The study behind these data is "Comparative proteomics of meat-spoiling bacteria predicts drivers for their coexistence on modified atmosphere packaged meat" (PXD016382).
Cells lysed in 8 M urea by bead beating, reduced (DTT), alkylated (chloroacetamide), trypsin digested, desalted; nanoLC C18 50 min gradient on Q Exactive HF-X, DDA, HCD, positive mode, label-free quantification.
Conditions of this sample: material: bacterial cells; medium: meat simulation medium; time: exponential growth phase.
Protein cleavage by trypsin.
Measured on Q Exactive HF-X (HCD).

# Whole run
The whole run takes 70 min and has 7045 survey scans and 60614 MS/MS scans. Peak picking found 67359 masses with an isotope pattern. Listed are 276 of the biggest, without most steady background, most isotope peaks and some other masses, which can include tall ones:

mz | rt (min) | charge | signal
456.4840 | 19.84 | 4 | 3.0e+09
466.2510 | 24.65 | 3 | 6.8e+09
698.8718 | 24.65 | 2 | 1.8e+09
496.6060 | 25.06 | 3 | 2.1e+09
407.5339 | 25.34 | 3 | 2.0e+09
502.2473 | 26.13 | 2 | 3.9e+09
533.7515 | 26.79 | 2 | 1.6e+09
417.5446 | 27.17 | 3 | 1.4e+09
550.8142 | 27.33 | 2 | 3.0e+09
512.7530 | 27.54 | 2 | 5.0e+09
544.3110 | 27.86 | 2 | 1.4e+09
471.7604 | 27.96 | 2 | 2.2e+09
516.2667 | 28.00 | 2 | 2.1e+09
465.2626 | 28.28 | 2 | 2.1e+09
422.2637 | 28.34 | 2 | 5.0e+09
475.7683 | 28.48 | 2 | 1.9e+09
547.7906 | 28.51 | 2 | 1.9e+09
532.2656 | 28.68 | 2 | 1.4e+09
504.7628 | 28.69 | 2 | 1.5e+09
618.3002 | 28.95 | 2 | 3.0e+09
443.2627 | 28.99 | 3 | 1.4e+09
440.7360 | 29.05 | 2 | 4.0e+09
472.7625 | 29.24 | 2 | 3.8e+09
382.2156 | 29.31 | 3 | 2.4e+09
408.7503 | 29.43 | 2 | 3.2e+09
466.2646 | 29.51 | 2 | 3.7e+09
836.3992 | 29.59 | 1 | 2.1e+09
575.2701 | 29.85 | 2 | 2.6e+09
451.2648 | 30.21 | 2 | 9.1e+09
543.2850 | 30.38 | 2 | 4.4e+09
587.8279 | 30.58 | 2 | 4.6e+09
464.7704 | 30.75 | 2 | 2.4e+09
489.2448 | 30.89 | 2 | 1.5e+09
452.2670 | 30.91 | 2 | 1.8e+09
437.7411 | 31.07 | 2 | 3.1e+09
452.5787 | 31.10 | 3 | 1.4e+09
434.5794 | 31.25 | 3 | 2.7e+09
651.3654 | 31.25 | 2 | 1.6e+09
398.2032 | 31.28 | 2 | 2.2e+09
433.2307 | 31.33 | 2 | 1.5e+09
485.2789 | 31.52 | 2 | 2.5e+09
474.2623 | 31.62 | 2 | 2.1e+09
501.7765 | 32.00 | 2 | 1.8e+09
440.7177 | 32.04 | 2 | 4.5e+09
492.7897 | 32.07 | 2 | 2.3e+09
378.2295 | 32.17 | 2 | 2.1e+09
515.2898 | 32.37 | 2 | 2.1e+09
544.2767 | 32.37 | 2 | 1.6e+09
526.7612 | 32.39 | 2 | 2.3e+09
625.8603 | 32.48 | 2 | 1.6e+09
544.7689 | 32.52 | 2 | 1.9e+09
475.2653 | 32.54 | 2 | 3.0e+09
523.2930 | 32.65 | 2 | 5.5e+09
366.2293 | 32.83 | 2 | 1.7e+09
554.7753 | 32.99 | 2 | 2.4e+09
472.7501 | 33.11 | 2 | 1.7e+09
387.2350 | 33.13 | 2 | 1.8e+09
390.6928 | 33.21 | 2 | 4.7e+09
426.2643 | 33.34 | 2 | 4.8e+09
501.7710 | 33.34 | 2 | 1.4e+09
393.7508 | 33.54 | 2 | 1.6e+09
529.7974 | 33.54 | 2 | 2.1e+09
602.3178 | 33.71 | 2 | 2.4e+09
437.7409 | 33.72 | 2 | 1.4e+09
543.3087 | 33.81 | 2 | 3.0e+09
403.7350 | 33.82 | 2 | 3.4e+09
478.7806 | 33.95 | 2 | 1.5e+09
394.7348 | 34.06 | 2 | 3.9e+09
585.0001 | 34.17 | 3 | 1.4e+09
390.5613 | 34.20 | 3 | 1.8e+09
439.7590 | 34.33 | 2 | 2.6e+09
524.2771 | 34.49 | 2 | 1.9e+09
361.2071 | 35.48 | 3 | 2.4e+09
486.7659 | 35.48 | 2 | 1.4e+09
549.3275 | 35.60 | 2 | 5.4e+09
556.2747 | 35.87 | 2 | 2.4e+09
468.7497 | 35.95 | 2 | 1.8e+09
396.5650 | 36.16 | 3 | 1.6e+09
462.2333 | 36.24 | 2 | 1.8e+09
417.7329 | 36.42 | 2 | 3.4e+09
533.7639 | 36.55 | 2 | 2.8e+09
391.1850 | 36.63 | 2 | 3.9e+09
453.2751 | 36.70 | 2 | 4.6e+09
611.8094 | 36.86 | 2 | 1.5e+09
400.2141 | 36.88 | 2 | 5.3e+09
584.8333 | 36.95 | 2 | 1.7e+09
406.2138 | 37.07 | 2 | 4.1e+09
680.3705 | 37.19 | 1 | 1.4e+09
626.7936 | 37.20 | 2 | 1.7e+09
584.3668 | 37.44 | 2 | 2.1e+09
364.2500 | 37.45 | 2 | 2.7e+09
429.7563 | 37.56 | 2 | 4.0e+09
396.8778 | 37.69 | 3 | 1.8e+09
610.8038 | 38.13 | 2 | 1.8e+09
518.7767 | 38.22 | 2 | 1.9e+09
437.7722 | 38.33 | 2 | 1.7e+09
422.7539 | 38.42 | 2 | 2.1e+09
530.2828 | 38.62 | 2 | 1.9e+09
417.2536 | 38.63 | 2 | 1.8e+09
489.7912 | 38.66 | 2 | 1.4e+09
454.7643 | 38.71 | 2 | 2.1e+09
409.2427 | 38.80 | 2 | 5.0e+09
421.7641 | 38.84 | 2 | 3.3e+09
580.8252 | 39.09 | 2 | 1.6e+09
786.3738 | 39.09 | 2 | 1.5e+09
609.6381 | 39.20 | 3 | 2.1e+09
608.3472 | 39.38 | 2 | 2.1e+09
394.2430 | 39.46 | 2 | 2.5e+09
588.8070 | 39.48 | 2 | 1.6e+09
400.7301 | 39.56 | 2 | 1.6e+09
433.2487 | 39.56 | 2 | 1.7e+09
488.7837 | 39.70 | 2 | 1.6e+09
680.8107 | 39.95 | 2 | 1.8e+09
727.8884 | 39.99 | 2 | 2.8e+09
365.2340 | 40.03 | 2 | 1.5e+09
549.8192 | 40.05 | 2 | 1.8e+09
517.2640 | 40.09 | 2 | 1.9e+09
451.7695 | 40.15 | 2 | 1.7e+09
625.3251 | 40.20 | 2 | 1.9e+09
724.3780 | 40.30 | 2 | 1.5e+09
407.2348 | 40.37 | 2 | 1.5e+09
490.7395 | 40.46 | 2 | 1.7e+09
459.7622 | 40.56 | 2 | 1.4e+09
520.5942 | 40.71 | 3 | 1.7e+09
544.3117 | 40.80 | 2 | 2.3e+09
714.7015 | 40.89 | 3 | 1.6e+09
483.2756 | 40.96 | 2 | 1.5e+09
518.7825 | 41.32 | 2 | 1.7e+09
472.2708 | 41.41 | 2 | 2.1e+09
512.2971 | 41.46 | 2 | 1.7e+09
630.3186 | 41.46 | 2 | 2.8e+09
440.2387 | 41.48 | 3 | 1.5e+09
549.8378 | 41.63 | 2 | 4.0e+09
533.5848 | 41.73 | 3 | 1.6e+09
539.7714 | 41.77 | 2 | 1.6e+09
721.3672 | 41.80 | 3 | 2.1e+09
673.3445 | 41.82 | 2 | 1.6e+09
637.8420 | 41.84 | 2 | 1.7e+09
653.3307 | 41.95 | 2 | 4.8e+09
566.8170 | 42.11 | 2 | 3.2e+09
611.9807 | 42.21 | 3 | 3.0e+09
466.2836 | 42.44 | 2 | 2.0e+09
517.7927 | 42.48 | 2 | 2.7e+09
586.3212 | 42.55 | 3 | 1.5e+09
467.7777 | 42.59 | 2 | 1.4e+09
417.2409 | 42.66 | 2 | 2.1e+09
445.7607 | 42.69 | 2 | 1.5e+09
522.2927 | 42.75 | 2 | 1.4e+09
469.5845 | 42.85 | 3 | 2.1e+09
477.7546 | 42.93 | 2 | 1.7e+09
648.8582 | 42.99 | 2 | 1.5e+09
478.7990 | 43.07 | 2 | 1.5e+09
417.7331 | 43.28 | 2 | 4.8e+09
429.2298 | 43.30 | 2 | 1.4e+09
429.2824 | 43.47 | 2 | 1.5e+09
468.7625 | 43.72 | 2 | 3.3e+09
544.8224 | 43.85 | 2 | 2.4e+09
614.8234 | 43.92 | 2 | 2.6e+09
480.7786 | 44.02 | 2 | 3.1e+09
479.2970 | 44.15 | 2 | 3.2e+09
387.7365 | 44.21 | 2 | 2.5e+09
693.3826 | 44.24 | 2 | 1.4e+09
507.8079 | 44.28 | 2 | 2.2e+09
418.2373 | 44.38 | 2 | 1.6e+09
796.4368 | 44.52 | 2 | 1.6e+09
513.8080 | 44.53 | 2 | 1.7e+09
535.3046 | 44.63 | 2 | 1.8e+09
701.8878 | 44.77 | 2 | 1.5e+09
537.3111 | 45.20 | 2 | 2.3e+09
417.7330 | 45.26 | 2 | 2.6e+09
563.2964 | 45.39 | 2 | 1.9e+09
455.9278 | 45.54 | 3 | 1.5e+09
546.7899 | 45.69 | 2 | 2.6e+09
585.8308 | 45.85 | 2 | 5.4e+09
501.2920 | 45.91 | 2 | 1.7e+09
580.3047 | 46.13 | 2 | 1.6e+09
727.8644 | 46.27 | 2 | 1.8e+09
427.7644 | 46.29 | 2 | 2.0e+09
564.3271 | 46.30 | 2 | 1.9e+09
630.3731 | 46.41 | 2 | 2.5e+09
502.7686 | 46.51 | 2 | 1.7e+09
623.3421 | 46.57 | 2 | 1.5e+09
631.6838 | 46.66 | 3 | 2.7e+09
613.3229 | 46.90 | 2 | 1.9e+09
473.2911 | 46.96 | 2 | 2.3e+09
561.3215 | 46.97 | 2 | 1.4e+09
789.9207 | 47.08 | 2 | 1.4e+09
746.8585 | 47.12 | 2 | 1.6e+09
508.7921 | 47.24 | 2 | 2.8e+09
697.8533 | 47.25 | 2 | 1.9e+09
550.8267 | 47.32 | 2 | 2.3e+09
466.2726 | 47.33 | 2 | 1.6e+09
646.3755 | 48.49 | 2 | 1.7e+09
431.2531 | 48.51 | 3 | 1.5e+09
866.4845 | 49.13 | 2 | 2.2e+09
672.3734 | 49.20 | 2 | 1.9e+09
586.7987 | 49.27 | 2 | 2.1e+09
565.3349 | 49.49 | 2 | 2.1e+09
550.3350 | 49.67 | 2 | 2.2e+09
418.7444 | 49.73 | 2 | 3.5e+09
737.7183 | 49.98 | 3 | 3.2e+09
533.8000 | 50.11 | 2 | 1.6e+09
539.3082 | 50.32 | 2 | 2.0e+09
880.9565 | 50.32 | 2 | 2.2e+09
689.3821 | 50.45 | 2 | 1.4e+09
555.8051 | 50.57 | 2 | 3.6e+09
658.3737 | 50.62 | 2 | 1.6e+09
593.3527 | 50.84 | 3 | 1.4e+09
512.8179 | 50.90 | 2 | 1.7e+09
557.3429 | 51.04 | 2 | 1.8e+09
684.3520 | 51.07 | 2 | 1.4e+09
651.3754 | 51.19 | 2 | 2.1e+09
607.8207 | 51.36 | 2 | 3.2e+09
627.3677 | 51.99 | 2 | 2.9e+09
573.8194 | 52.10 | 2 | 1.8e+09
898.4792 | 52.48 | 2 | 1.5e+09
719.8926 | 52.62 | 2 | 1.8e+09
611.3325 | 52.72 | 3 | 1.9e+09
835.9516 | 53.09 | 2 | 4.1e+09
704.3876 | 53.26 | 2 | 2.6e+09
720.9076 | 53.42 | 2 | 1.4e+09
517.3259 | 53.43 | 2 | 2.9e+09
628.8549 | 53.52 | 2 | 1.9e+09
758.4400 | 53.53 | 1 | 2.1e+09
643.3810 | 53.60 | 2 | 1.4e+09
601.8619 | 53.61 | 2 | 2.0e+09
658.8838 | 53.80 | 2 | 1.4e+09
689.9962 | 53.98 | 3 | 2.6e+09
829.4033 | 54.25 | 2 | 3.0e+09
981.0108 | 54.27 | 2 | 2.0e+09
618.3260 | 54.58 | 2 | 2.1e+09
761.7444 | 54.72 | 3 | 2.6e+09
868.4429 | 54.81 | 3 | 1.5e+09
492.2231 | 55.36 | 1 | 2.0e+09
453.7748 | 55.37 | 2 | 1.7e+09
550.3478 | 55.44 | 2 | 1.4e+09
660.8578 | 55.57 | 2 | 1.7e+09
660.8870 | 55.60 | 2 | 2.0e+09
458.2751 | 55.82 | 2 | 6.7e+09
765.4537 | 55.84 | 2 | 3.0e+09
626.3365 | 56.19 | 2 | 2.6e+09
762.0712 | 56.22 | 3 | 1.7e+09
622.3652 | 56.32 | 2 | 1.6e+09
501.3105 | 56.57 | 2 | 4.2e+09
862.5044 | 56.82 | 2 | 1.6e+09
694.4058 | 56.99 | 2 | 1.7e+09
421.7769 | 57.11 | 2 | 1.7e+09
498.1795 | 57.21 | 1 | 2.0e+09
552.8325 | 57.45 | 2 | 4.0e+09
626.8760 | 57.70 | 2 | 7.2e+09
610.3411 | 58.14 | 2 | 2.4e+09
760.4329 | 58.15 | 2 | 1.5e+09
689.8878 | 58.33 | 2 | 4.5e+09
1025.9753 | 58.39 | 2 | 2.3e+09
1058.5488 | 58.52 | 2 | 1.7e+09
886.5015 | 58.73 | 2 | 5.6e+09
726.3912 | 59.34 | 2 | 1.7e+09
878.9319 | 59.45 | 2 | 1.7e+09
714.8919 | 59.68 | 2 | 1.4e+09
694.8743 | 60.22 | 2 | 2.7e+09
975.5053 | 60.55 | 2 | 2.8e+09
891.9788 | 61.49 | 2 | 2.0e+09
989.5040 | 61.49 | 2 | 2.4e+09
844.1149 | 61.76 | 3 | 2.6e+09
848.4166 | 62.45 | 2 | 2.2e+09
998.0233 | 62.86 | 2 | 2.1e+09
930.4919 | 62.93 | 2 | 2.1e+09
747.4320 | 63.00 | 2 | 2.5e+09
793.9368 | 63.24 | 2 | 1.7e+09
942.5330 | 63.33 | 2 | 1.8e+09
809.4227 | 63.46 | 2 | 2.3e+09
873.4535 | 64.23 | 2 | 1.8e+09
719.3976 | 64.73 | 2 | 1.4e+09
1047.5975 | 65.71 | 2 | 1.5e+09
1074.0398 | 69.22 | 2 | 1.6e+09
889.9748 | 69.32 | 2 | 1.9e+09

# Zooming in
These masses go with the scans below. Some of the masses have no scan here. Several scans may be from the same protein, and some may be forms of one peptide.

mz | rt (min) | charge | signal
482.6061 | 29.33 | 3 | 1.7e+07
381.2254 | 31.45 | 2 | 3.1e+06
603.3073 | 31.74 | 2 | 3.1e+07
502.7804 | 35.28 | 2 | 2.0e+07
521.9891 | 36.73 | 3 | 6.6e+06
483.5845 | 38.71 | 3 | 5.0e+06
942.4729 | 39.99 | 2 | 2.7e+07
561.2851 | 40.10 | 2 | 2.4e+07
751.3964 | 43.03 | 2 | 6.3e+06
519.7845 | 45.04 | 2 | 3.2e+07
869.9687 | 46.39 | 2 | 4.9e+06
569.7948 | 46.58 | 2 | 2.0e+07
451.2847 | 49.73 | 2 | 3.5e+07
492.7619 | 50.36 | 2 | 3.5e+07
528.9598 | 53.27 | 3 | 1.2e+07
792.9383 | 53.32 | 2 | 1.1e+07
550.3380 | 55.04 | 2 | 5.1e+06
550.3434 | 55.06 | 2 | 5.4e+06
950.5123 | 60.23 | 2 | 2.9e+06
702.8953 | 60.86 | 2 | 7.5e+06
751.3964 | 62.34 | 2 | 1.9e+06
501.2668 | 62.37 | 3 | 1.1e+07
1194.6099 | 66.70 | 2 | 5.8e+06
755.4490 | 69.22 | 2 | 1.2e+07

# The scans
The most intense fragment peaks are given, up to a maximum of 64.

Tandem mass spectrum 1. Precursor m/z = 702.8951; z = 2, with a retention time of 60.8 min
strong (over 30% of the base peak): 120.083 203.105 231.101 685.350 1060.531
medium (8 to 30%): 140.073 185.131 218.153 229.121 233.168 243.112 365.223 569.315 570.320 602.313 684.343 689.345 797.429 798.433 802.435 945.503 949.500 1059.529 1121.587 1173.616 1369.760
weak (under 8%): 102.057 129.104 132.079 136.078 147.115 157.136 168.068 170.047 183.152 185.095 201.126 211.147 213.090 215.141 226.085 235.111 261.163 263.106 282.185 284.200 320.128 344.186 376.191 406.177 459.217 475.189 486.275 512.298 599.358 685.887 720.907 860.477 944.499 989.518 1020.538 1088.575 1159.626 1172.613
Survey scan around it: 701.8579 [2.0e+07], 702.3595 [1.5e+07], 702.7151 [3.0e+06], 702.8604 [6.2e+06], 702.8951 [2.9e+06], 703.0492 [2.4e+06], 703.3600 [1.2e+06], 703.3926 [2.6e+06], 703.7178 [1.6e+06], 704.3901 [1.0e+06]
Hits:
- ALVTAFLSPWSGR	confident
From: Multidrug efflux MFS transporter (KIJ12_00335, A0A9Q3SW28)
Assignments:
120.08 → imm(F)
157.14 → a2
185.13 → b2
284.20 → b3
602.31 → y5
689.35 → y6
802.44 → y7
949.50 → y8
1020.54 → y9
1121.59 → y10

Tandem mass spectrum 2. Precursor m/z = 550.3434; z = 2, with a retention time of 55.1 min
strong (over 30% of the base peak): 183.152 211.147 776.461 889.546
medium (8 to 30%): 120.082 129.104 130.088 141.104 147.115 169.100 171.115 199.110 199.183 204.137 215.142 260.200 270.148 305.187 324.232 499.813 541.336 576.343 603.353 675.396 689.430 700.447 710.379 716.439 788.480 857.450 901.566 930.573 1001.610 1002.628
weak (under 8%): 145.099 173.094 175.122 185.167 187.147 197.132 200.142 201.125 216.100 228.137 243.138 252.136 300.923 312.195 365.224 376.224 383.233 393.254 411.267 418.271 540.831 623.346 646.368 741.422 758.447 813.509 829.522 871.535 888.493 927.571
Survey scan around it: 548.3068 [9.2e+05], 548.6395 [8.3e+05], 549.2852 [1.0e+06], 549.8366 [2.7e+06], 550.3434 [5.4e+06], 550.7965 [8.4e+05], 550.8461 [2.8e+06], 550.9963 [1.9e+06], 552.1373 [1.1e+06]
Hits:
- TPLLNMAVLK	fairly confident
From: Multidrug efflux MFS transporter (KIJ12_00335, A0A9Q3SW28)
Assignments:
129.10 → y1-H2O
130.09 → y1-NH3
147.12 → y1
171.12 → a2
199.11 → b2
260.20 → y2
312.20 → b3
499.81 → y9 2+
541.34 → prec-H2O 2+
675.40 → y6
788.48 → y7
901.57 → y8
Likely also present: PLISLGTLTGK [z=2] - y2 204.14, b2 211.15, y3 305.19, b3 324.23, b4 411.27, y4 418.27, y6 576.34, y7 689.43, y8 776.46, y9 889.55, y10 1002.63

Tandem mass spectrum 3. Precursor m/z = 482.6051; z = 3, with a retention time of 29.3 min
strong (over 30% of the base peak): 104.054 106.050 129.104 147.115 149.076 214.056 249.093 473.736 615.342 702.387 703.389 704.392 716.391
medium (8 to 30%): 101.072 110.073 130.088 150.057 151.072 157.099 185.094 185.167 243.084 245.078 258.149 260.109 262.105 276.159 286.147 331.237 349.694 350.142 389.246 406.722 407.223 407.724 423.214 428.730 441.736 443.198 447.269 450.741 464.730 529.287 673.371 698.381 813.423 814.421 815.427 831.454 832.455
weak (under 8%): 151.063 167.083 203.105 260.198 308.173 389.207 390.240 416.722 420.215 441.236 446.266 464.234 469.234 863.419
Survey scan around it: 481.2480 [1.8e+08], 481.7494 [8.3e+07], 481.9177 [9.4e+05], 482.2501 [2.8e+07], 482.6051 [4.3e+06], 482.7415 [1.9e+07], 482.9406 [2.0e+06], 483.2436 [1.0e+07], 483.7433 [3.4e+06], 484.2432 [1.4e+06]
Hits: none found

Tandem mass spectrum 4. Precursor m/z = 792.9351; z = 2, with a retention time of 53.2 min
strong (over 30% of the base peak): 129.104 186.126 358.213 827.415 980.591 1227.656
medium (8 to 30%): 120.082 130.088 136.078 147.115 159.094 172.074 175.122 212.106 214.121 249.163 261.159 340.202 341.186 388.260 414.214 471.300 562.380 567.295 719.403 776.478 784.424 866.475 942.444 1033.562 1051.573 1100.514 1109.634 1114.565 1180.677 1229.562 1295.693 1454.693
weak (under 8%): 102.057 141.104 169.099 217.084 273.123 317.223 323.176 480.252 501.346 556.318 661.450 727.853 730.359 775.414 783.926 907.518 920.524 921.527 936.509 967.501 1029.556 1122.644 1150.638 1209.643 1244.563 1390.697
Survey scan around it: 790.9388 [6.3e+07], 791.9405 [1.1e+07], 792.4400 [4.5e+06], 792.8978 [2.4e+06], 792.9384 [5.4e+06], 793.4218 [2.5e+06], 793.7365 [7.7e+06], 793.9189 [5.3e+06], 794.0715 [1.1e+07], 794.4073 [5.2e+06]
Hits:
- KGELQYFTFLPNK	confident
From: UDP-N-acetylmuramate--alanine ligase (C122C_0343, A0A9Q3SWS0)
Assignments:
102.06 → imm(E)
120.08 → imm(F)
129.10 → y1-H2O
130.09 → y1-NH3
136.08 → imm(Y)
147.12 → y1
169.10 → b2-NH3
186.13 → b2
212.11 → int(PN)
261.16 → y2
340.20 → y3-H2O
341.19 → y3-NH3
358.21 → y3
471.30 → y4
556.32 → b5
783.93 → prec-H2O 2+
784.42 → prec-NH3 2+
967.50 → b8
1029.56 → y8
1114.57 → b9
1209.64 → b10-H2O
1227.66 → b10

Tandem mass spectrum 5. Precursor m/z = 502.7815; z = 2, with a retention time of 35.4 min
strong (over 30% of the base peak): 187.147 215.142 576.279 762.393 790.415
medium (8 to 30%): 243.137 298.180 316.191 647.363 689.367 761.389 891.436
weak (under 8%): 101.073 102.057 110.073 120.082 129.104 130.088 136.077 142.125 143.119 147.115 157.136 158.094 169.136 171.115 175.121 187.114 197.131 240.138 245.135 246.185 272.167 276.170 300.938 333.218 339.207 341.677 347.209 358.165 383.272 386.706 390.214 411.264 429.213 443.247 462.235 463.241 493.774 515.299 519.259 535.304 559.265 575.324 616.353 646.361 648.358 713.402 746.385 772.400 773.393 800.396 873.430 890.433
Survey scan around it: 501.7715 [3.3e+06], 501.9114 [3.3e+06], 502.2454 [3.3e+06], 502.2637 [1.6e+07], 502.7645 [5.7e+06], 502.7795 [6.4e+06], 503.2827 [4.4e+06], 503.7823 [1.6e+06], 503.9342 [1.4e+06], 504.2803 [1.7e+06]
Hits:
- TLTLGETNR	confident
From: Tagatose-6-phosphate kinase (pfkB, A0A9Q3XTM1)
Assignments:
102.06 → imm(E)
143.12 → int(LG-CO)
158.09 → y1-NH3
171.12 → int(LG)
175.12 → y1
187.15 → a2
197.13 → b2-H2O
215.14 → b2
298.18 → b3-H2O
316.19 → b3
386.71 → y7-H2O 2+
390.21 → y3
411.26 → b4-H2O
443.25 → y8-H2O 2+
493.77 → prec-H2O 2+
519.26 → y4
576.28 → y5
689.37 → y6
772.40 → y7-H2O
773.39 → y7-NH3
790.42 → y7
Likely also present: HINIGM(ox)GGPTSGVPR [z=3] - y5 515.30, b5 535.30, y6 616.35, y7 713.40

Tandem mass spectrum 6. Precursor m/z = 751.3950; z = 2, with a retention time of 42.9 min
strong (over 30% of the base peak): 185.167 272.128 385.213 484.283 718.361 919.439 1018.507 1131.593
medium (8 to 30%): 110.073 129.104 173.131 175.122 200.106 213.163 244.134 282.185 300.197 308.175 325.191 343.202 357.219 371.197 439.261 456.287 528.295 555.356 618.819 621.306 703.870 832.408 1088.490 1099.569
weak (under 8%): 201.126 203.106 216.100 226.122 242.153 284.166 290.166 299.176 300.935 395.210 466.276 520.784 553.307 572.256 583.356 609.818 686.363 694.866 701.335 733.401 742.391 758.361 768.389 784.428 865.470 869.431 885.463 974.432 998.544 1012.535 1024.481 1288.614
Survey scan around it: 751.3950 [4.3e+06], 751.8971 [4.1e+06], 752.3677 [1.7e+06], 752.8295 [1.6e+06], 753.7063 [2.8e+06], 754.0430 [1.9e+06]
Hits: unidentified

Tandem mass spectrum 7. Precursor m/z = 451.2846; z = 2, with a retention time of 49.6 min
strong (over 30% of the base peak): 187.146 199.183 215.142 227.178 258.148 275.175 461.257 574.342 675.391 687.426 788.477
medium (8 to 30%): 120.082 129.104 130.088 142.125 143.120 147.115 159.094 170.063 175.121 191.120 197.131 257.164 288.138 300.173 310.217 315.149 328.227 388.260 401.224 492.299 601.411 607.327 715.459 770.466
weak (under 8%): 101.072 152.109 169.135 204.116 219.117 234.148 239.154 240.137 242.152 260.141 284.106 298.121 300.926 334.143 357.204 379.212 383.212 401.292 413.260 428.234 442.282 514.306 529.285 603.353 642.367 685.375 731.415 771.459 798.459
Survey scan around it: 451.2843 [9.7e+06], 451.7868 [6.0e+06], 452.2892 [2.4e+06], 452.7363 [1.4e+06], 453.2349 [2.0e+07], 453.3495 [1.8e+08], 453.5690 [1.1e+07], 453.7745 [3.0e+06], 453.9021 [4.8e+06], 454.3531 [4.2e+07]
Hits:
- ITILWQK	fairly confident
Assignments:
101.07 → imm(Q)
129.10 → y1-H2O
130.09 → y1-NH3
147.12 → y1
159.09 → imm(W)
187.15 → a2
197.13 → b2-H2O
199.18 → int(IL-CO)
215.14 → b2
227.18 → int(IL)
257.16 → y2-H2O
258.15 → y2-NH3
275.18 → y2
300.17 → int(LW)
310.22 → b3-H2O
315.15 → int(WQ)
328.23 → b3
413.26 → int(ILW)
428.23 → int(LWQ)
442.28 → prec-H2O 2+
461.26 → y3
514.31 → int(TILW)
574.34 → y4
687.43 → y5
770.47 → y6-H2O
788.48 → y6

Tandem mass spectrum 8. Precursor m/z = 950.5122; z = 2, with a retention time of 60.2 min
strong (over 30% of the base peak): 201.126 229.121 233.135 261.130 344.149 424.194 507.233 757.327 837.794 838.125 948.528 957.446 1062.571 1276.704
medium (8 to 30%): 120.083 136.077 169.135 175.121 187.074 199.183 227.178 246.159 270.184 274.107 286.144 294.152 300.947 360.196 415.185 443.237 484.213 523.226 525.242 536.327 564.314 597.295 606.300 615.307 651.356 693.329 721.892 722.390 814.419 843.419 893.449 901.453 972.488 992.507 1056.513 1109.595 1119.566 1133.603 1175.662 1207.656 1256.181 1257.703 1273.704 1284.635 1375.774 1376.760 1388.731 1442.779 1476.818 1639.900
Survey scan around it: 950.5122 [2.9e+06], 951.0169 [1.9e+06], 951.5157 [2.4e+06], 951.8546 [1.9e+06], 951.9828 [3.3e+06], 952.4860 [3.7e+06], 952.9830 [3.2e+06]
Hits:
- M(ox)IYTVTLNPSLDFITR	confident
From: Tagatose-6-phosphate kinase (pfkB, A0A9Q3XTM1)
Assignments:
120.08 → imm(F)
136.08 → imm(Y)
175.12 → y1
201.13 → int(TV)
229.12 → int(LD)
233.14 → a2
261.13 → b2
360.20 → b3-CH4SO
424.19 → b3
507.23 → b4-H2O
525.24 → b4
536.33 → y4
606.30 → b5-H2O
651.36 → y5
948.53 → y8
1062.57 → y9
1175.66 → y10
1276.70 → y11
1375.77 → y12
1476.82 → y13
1639.90 → y14

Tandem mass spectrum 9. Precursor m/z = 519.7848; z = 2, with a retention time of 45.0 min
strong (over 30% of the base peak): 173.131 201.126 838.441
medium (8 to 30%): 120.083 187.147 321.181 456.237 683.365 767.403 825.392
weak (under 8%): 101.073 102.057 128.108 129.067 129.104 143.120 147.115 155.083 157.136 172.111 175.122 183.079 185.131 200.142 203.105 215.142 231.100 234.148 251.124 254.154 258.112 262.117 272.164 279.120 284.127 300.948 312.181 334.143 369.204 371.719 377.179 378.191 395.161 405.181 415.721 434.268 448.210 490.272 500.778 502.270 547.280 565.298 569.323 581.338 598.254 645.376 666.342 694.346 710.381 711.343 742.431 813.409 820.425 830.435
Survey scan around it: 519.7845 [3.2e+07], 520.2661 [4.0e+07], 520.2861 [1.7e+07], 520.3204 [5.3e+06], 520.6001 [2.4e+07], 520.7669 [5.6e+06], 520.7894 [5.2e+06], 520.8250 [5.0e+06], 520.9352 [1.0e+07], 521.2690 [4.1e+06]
Hits:
- SLAGEFISSK	confident
From: Exopolyphosphatase (C122C_0193, A0A9Q3SUC7)
Assignments:
101.07 → int(AG-CO)
102.06 → imm(E)
120.08 → imm(F)
129.07 → int(AG)
129.10 → y1-H2O
147.12 → y1
157.14 → int(LA-CO)
173.13 → a2
185.13 → int(LA)
201.13 → b2
234.15 → y2
254.15 → b3-H2O
258.11 → int(AGE)
272.16 → b3
321.18 → y3
334.14 → int(GEF)
405.18 → int(AGEF)
434.27 → y4
581.34 → y5
710.38 → y6
767.40 → y7
820.43 → y8-H2O
838.44 → y8

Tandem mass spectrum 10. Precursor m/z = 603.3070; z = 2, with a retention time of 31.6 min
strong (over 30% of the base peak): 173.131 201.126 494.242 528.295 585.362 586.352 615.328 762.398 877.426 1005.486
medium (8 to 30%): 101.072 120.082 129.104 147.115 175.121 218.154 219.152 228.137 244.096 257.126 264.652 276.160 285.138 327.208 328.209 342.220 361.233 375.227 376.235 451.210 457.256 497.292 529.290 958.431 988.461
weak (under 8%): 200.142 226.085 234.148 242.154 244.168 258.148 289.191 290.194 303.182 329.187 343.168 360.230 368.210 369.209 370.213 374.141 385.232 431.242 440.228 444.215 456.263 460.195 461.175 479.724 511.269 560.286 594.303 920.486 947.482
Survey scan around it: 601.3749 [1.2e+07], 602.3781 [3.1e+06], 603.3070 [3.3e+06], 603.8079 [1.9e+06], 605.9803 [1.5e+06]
Hits:
- TVQDFSPQQR	confident
From: Exopolyphosphatase (C122C_0193, A0A9Q3SUC7)
Assignments:
101.07 → imm(Q)
120.08 → imm(F)
173.13 → a2
175.12 → y1
200.14 → int(VQ-CO)
201.13 → b2
228.14 → int(VQ)
244.10 → int(QD)
257.13 → int(QQ)
303.18 → y2
329.19 → b3
343.17 → int(VQD)
431.24 → y3
444.22 → b4
494.24 → y8-H2O 2+
511.27 → y4-NH3
528.30 → y4
594.30 → prec-H2O 2+
615.33 → y5
762.40 → y6
877.43 → y7
988.46 → y8-NH3
1005.49 → y8

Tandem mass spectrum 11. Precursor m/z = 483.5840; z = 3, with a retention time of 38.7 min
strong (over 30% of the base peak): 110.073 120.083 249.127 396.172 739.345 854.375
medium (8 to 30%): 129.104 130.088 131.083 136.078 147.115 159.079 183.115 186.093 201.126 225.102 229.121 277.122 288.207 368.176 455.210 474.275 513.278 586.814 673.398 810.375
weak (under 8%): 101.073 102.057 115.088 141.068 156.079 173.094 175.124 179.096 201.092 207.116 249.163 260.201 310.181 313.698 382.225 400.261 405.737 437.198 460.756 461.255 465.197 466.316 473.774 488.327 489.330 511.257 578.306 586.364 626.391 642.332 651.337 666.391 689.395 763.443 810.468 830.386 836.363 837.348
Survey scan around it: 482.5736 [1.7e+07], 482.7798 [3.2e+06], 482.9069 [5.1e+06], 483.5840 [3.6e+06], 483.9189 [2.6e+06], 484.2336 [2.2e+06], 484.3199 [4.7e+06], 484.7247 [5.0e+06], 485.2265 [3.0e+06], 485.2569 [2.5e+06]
Hits:
- FEFSQHSSVGPVK	confident
From: Exopolyphosphatase (C122C_0193, A0A9Q3SUC7)
Assignments:
101.07 → imm(Q)
102.06 → imm(E)
110.07 → imm(H)
120.08 → imm(F)
129.10 → y1-H2O
130.09 → y1-NH3
147.12 → y1
249.13 → a2
277.12 → b2
400.26 → y4
405.74 → y8 2+
460.76 → y9-H2O 2+
461.26 → y9-H2O 2+ isotope
513.28 → y10 2+
578.31 → y11-NH3 2+
586.36 → y6
586.81 → y11 2+
642.33 → y12-H2O 2+
651.34 → y12 2+
673.40 → y7

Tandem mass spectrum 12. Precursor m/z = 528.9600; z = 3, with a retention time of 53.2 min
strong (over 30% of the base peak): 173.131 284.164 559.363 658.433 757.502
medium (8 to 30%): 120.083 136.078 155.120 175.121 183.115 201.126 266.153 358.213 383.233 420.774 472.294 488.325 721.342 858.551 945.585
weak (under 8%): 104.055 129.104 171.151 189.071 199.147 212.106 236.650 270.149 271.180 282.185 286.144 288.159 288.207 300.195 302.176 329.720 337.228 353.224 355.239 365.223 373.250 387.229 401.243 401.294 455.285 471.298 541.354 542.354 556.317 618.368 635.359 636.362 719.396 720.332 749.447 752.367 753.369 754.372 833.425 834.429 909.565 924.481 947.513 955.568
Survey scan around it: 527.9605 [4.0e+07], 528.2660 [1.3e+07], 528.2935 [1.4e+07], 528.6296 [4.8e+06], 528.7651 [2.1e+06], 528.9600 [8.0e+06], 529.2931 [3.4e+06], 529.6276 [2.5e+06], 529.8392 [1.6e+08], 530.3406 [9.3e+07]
The same neutral mass as scan 4, at another charge and at about the same time. Recurring here: that scan's b5, y3 and y4.
Hits:
- KGELQYFTFLPNK	fairly confident
From: UDP-N-acetylmuramate--alanine ligase (C122C_0343, A0A9Q3SWS0)
Assignments:
120.08 → imm(F)
129.10 → y1-H2O
136.08 → imm(Y)
270.15 → b5-NH3 2+
358.21 → y3
471.30 → y4
556.32 → b5
618.37 → y5
Likely also present: LSTVVASILR [z=2] - y1 175.12, b2 201.13, y2 288.21, b3 302.18, b4 401.24, y3 401.29, y4 488.33, y5 559.36, y6 658.43, y7 757.50, y8 858.55, y9 945.59

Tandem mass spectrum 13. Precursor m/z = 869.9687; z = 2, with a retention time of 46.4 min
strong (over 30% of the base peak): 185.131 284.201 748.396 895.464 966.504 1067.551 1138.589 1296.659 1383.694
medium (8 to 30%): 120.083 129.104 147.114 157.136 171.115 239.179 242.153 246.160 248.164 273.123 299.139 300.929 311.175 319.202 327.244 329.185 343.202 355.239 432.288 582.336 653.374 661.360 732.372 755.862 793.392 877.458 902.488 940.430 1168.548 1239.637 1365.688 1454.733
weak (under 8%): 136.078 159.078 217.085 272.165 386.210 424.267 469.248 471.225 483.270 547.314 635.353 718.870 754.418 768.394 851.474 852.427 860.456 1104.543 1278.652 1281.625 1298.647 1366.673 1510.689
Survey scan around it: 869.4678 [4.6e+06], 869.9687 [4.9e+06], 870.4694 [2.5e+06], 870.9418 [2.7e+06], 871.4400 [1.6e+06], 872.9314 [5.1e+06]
Hits:
- IAVASGTATAFSNDIATK selected as M+1	confident
From: Tagatose-6-phosphate kinase (pfkB, A0A9Q3XTM1)
Assignments:
120.08 → imm(F)
129.10 → y1-H2O
147.11 → y1
157.14 → a2
159.08 → int(AS)
171.12 → int(AV)
185.13 → b2
242.15 → int(AVA)
248.16 → y2
284.20 → b3
319.20 → y3
327.24 → a4
329.19 → int(AVAS)
355.24 → b4
432.29 → y4
547.31 → y5
582.34 → b7-H2O
653.37 → b8-H2O
661.36 → y6
718.87 → y15-H2O 2+
748.40 → y7
754.42 → b9-H2O
768.39 → y16-H2O 2+
860.46 → prec-H2O 2+
877.46 → y8-H2O
895.46 → y8
966.50 → y9
1067.55 → y10
1138.59 → y11
1239.64 → y12
1278.65 → y13-H2O
1296.66 → y13
1365.69 → y14-H2O
1366.67 → y14-NH3
1383.69 → y14
1454.73 → y15

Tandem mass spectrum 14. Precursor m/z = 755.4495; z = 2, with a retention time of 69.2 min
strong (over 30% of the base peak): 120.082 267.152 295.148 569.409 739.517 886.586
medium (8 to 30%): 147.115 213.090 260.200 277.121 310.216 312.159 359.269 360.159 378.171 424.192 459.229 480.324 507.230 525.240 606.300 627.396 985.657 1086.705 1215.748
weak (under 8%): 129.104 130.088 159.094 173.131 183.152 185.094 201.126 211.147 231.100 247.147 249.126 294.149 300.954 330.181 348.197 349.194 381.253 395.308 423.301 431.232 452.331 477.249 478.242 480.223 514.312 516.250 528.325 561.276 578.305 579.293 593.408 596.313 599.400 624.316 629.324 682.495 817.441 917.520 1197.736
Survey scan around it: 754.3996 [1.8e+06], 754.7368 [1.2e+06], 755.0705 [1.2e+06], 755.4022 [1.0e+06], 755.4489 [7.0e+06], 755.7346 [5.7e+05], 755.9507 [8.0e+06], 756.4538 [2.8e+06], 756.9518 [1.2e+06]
Hits:
- FFETVFGLPIVLK	confident
From: Exopolyphosphatase (C122C_0193, A0A9Q3SUC7)
Assignments:
120.08 → imm(F)
129.10 → y1-H2O
130.09 → y1-NH3
147.12 → y1
173.13 → int(TV-CO)
183.15 → int(LP-CO)
201.13 → int(TV)
211.15 → int(LP)
213.09 → int(ET-H2O)
231.10 → int(ET)
247.15 → int(VF)
249.13 → int(FE-CO)
260.20 → y2
267.15 → a2
277.12 → int(FE)
295.15 → b2
310.22 → int(PIV)
348.20 → int(TVF)
359.27 → y3
360.16 → int(FET-H2O)
378.17 → int(FET)
381.25 → int(GLPI)
423.30 → int(LPIV)
424.19 → b3
507.23 → b4-H2O
525.24 → b4
569.41 → y5
596.31 → a5
606.30 → b5-H2O
624.32 → b5
682.50 → y6
739.52 → y7
886.59 → y8
985.66 → y9
1086.71 → y10
1197.74 → y11-H2O
1215.75 → y11

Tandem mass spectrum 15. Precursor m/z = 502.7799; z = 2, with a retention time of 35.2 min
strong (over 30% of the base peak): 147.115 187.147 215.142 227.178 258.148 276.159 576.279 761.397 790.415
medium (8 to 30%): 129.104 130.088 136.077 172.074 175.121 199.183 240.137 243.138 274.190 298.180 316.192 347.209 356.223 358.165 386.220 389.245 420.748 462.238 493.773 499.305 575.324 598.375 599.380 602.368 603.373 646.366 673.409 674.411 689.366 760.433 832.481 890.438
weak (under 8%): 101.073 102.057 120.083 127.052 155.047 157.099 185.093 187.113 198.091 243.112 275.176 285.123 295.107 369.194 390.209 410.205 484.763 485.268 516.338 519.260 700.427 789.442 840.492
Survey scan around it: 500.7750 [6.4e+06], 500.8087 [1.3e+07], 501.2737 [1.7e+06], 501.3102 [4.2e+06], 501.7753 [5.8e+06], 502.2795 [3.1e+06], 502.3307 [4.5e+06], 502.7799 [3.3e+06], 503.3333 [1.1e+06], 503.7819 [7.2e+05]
Same precursor as scan 5 and at about the same time. Recurring here: that scan's b2, b3, y1, y4, y5, y6 and y7.
Hits:
- TLTLGETNR	confident
From: Tagatose-6-phosphate kinase (pfkB, A0A9Q3XTM1)
Assignments:
102.06 → imm(E)
175.12 → y1
187.15 → a2
215.14 → b2
298.18 → b3-H2O
316.19 → b3
493.77 → prec-H2O 2+
519.26 → y4
576.28 → y5
689.37 → y6
790.42 → y7

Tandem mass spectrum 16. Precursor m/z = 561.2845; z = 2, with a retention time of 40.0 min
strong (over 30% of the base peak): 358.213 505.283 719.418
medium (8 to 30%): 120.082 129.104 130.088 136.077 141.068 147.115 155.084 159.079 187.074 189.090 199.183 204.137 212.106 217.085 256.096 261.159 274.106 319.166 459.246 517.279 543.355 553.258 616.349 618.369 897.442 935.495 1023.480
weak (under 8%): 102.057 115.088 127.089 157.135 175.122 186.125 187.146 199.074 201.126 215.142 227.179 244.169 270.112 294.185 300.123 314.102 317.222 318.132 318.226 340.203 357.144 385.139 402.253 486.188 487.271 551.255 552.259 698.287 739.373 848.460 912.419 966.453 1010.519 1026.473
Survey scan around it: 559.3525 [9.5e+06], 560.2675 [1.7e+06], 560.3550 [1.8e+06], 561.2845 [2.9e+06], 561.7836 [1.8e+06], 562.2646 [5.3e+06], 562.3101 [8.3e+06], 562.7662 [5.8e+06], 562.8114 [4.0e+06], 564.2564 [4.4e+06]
Hits:
- ADSETIFPGGK	confident
From: Tagatose-6-phosphate kinase (pfkB, A0A9Q3XTM1)
Assignments:
102.06 → imm(E)
120.08 → imm(F)
127.09 → int(PG-CO)
129.10 → y1-H2O
130.09 → y1-NH3
147.12 → y1
155.08 → int(PG)
159.08 → a2
186.13 → y2-H2O
187.07 → b2
187.15 → int(TI-CO)
189.09 → int(SE-CO)
199.07 → int(SE-H2O)
204.14 → y2
212.11 → int(PGG)
215.14 → int(TI)
217.09 → int(SE)
256.10 → b3-H2O
261.16 → y3
274.11 → b3
300.12 → int(SET-H2O)
318.13 → int(SET)
340.20 → y4-H2O
358.21 → y4
385.14 → b4-H2O
459.25 → y9-H2O 2+
486.19 → b5-H2O
505.28 → y5
618.37 → y6
719.42 → y7
848.46 → y8
935.50 → y9

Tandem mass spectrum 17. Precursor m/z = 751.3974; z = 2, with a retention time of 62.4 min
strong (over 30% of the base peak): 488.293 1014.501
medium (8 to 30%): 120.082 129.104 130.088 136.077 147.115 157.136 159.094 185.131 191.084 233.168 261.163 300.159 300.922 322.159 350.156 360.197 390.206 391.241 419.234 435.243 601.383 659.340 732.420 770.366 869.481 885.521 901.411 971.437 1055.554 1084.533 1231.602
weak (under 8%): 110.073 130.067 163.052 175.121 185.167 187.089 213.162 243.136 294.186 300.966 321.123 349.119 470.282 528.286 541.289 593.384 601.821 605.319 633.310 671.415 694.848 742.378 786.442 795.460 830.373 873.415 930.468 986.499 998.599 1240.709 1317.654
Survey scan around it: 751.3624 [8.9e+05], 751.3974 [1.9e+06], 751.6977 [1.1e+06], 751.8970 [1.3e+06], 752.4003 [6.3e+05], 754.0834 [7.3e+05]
Hits:
- LADFWHMLPPFK	confident
From: Exopolyphosphatase (C122C_0193, A0A9Q3SUC7)
Assignments:
110.07 → imm(H)
120.08 → imm(F)
129.10 → y1-H2O
130.09 → y1-NH3
147.12 → y1
157.14 → a2
159.09 → imm(W)
185.13 → b2
294.19 → y2
300.16 → b3
391.24 → y3
435.24 → y7 2+
470.28 → y4-H2O
488.29 → y4
528.29 → y8 2+
601.38 → y5
601.82 → y9 2+
605.32 → a5
633.31 → b5
659.34 → y10 2+
694.85 → y11 2+
732.42 → y6
742.38 → a6
770.37 → b6
869.48 → y7
873.42 → a7
901.41 → b7
986.50 → a8
1014.50 → b8
1055.55 → y8
1317.65 → y10

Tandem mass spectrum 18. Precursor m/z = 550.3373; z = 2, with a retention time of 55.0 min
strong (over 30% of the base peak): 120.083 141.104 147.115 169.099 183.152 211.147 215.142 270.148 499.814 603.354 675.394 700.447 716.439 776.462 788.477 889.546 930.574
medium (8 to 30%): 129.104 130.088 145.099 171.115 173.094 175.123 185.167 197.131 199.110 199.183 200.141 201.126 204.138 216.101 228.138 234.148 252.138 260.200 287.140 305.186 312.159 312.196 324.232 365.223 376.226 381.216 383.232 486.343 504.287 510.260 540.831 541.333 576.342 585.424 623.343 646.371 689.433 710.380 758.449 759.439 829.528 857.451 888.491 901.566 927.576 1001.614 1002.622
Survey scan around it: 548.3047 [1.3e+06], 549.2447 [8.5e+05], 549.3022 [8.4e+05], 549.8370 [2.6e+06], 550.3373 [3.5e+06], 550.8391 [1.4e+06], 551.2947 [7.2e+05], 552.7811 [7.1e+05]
The same precursor as scan 2 and at about the same time. Recurring here: scan 2's b2, b3, y1, y2, y6, y7, y8 and y9 2+.
Hits:
- TPLLNMAVLK	fairly confident
From: Multidrug efflux MFS transporter (KIJ12_00335, A0A9Q3SW28)
Assignments:
129.10 → y1-H2O
130.09 → y1-NH3
147.12 → y1
171.12 → a2
199.11 → b2
260.20 → y2
312.20 → b3
499.81 → y9 2+
541.33 → prec-H2O 2+
675.39 → y6
788.48 → y7
901.57 → y8
Likely also present: PATLLVQAASK [z=2] - b2 169.10, y2 234.15, b3 270.15, y3 305.19, y4 376.23, b4 383.23, y5 504.29, y6 603.35, y7 716.44, y8 829.53, y9 930.57, y10 1001.61

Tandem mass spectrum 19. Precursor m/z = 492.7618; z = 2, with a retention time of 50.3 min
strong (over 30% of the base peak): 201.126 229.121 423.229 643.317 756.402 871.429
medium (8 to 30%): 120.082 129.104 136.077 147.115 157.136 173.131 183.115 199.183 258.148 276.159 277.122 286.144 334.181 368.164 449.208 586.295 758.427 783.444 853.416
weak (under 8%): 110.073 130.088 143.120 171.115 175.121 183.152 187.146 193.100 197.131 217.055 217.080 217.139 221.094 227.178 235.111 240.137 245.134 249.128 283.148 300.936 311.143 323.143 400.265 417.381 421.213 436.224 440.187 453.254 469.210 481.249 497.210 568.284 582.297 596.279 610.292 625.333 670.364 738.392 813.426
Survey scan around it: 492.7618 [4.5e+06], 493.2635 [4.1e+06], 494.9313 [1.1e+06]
Hits:
- IDLGYFEK	confident
From: Exopolyphosphatase (C122C_0193, A0A9Q3SUC7)
Assignments:
120.08 → imm(F)
129.10 → y1-H2O
130.09 → y1-NH3
136.08 → imm(Y)
143.12 → int(LG-CO)
147.12 → y1
171.12 → int(LG)
193.10 → int(GY-CO)
201.13 → a2
221.09 → int(GY)
229.12 → b2
249.13 → int(FE-CO)
258.15 → y2-H2O
276.16 → y2
277.12 → int(FE)
283.15 → int(YF-CO)
286.14 → int(DLG)
311.14 → int(YF)
334.18 → int(LGY)
368.16 → int(GYF)
423.23 → y3
440.19 → int(YFE)
449.21 → int(DLGY)
481.25 → int(LGYF)
497.21 → int(GYFE)
568.28 → y4-H2O
586.30 → y4
643.32 → y5
738.39 → y6-H2O
756.40 → y6
853.42 → y7-H2O
871.43 → y7

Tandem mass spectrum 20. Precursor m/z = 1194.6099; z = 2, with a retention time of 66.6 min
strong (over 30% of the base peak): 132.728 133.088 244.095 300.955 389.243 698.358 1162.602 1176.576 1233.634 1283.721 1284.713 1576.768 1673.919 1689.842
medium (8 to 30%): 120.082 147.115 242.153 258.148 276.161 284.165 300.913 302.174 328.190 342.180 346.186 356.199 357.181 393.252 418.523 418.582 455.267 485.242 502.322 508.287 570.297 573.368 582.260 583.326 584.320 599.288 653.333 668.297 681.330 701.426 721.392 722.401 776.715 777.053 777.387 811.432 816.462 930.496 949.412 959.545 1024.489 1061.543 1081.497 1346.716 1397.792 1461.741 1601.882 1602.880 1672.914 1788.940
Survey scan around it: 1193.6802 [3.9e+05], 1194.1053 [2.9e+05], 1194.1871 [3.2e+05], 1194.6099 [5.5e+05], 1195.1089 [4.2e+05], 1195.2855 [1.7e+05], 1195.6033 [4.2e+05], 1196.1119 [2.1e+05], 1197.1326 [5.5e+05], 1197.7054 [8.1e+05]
Hits:
- DQLQNVIDDLATMNDQAIIEK selected as M+1	confident
From: Exopolyphosphatase (C122C_0193, A0A9Q3SUC7)
Assignments:
147.12 → y1
242.15 → int(QL)
244.10 → b2
258.15 → y2-H2O
276.16 → y2
328.19 → int(VID)
342.18 → int(QNV)
356.20 → int(LQN)
357.18 → b3
389.24 → y3
455.27 → int(LQNV)
485.24 → b4
502.32 → y4
573.37 → y5
582.26 → b5-NH3
599.29 → b5
681.33 → b6-NH3
698.36 → b6
701.43 → y6
811.43 → b7
816.46 → y7
930.50 → y8
1061.54 → y9
1162.60 → y10
1233.63 → y11
1346.72 → y12
1461.74 → y13
1576.77 → y14
1689.84 → y15
1788.94 → y16

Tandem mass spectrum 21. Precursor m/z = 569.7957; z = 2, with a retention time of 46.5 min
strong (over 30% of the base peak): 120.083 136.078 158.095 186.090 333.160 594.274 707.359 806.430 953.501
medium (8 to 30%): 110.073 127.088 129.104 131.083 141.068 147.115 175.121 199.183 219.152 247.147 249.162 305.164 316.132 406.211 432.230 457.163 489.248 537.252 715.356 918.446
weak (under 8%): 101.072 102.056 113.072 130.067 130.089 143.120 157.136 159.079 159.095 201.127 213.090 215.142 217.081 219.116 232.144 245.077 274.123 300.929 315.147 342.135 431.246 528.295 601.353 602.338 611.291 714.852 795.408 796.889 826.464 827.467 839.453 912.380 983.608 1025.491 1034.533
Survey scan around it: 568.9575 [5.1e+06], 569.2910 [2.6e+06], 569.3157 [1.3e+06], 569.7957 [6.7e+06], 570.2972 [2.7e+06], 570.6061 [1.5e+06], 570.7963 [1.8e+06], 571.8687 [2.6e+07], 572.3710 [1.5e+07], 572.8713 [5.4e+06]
Hits:
- NAFVLGMSSGR	confident
From: Exopolyphosphatase (C122C_0193, A0A9Q3SUC7)
Assignments:
120.08 → imm(F)
158.10 → a2
175.12 → y1
186.09 → b2
219.12 → int(AF)
219.15 → int(FV-CO)
232.14 → y2
247.15 → int(FV)
305.16 → a3
315.15 → b3-H2O
316.13 → b3-NH3
333.16 → b3
406.21 → y4
432.23 → b4
537.25 → y5
594.27 → y6
602.34 → b6
707.36 → y7
806.43 → y8
953.50 → y9

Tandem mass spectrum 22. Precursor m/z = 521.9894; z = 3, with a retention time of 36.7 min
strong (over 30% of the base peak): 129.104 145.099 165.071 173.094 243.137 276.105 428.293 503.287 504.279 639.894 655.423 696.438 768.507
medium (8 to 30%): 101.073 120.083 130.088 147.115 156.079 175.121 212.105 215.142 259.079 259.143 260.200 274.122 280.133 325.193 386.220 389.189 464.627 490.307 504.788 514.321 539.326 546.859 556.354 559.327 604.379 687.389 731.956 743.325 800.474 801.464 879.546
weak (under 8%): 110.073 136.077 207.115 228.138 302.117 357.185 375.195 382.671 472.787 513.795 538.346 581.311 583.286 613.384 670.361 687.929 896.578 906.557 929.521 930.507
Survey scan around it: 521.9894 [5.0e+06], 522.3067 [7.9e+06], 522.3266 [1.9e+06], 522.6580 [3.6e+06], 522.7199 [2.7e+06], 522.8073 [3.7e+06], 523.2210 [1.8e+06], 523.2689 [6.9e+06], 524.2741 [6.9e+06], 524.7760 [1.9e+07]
Hits:
- TALADRPLLVKPNR	confident
From: Tagatose-6-phosphate kinase (pfkB, A0A9Q3XTM1)
Assignments:
145.10 → a2
173.09 → b2
175.12 → y1
386.22 → y3
464.63 → y12 3+
514.32 → y4
538.35 → y9-NH3 2+
546.86 → y9 2+
604.38 → y10 2+
613.38 → y5
639.89 → y11 2+
687.93 → y12-NH3 2+
696.44 → y12 2+
731.96 → y13 2+
Likely also present: M(ox)QIVQPALK [z=2] - y1 147.12, y2 260.20, b2 276.11, b3 389.19, y4 428.29, y5 556.35, y6 655.42, y7 768.51

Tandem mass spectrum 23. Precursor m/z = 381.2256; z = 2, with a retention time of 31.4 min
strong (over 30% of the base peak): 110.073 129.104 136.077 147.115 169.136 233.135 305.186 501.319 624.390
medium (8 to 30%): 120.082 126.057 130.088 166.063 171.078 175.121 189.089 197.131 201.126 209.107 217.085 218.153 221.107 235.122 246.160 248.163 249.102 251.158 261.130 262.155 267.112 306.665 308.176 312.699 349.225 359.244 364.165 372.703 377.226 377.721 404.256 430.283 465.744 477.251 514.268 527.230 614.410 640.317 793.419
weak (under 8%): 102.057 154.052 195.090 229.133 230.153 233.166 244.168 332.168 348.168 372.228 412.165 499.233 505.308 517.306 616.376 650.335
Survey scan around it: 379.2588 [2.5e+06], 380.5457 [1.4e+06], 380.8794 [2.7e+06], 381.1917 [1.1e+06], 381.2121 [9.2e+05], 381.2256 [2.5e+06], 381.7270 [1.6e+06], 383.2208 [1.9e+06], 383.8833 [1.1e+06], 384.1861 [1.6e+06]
Hits:
- M(ox)IAAIAR	confident
From: Exopolyphosphatase (C122C_0193, A0A9Q3SUC7)
Assignments:
175.12 → y1
197.13 → b2-CH4SO
229.13 → y2-NH3
233.14 → a2
246.16 → y2
261.13 → b2
332.17 → b3
349.23 → prec-CH4SO 2+
359.24 → y3
430.28 → y4
501.32 → y5
614.41 → y6
Likely also present: LPHEYPVGTK [z=3] - y1 147.12, y2 248.16, y3 305.19, y4 404.26, b4 477.25, b5 640.32, y7 793.42

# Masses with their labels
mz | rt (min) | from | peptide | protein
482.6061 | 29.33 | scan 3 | no label | -
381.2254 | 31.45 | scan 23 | M(ox)IAAIAR | Exopolyphosphatase (A0A9Q3SUC7)
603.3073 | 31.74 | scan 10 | TVQDFSPQQR | Exopolyphosphatase (A0A9Q3SUC7)
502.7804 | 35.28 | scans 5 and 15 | TLTLGETNR | pfkB
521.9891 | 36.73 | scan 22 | TALADRPLLVKPNR | pfkB
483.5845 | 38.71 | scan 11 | FEFSQHSSVGPVK | Exopolyphosphatase (A0A9Q3SUC7)
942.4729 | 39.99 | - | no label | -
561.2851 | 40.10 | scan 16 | ADSETIFPGGK | pfkB
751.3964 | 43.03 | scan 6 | no label | -
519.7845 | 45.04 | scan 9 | SLAGEFISSK | Exopolyphosphatase (A0A9Q3SUC7)
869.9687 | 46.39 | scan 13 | IAVASGTATAFSNDIATK selected as M+1 | pfkB
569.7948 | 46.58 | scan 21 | NAFVLGMSSGR | Exopolyphosphatase (A0A9Q3SUC7)
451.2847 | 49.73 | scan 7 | ITILWQK | -
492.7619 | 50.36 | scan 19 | IDLGYFEK | Exopolyphosphatase (A0A9Q3SUC7)
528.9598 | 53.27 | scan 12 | KGELQYFTFLPNK | UDP-N-acetylmuramate--alanine ligase (A0A9Q3SWS0)
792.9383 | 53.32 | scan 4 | KGELQYFTFLPNK | UDP-N-acetylmuramate--alanine ligase (A0A9Q3SWS0)
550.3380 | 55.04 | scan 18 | TPLLNMAVLK | Multidrug efflux MFS transporter (A0A9Q3SW28)
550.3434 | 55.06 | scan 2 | TPLLNMAVLK | Multidrug efflux MFS transporter (A0A9Q3SW28)
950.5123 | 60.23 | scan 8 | M(ox)IYTVTLNPSLDFITR | pfkB
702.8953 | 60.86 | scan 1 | ALVTAFLSPWSGR | Multidrug efflux MFS transporter (A0A9Q3SW28)
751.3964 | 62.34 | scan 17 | LADFWHMLPPFK | Exopolyphosphatase (A0A9Q3SUC7)
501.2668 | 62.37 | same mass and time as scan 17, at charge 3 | LADFWHMLPPFK | Exopolyphosphatase (A0A9Q3SUC7)
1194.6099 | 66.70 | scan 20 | DQLQNVIDDLATMNDQAIIEK selected as M+1 | Exopolyphosphatase (A0A9Q3SUC7)
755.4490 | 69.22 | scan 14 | FFETVFGLPIVLK | Exopolyphosphatase (A0A9Q3SUC7)

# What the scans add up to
- Scans 1, 2 and 18: 2 peptides of Multidrug efflux MFS transporter (KIJ12_00335, A0A9Q3SW28). These scans cover residues 250-259 and 307-319 of its 467 residues.
- Scans 5, 8, 13, 15, 16 and 22: 5 peptides of Tagatose-6-phosphate kinase (pfkB, A0A9Q3XTM1). These scans cover residues 1-16, 19-38, 169-182 and 271-288 of its 303 residues.
- Scans 9, 10, 11, 14, 17, 19, 20, 21 and 23: 9 peptides of Exopolyphosphatase (C122C_0193, A0A9Q3SUC7). These scans cover residues 132-150, 153-165, 182-203, 233-253, 392-398, 411-420 and 479-491 of its 497 residues.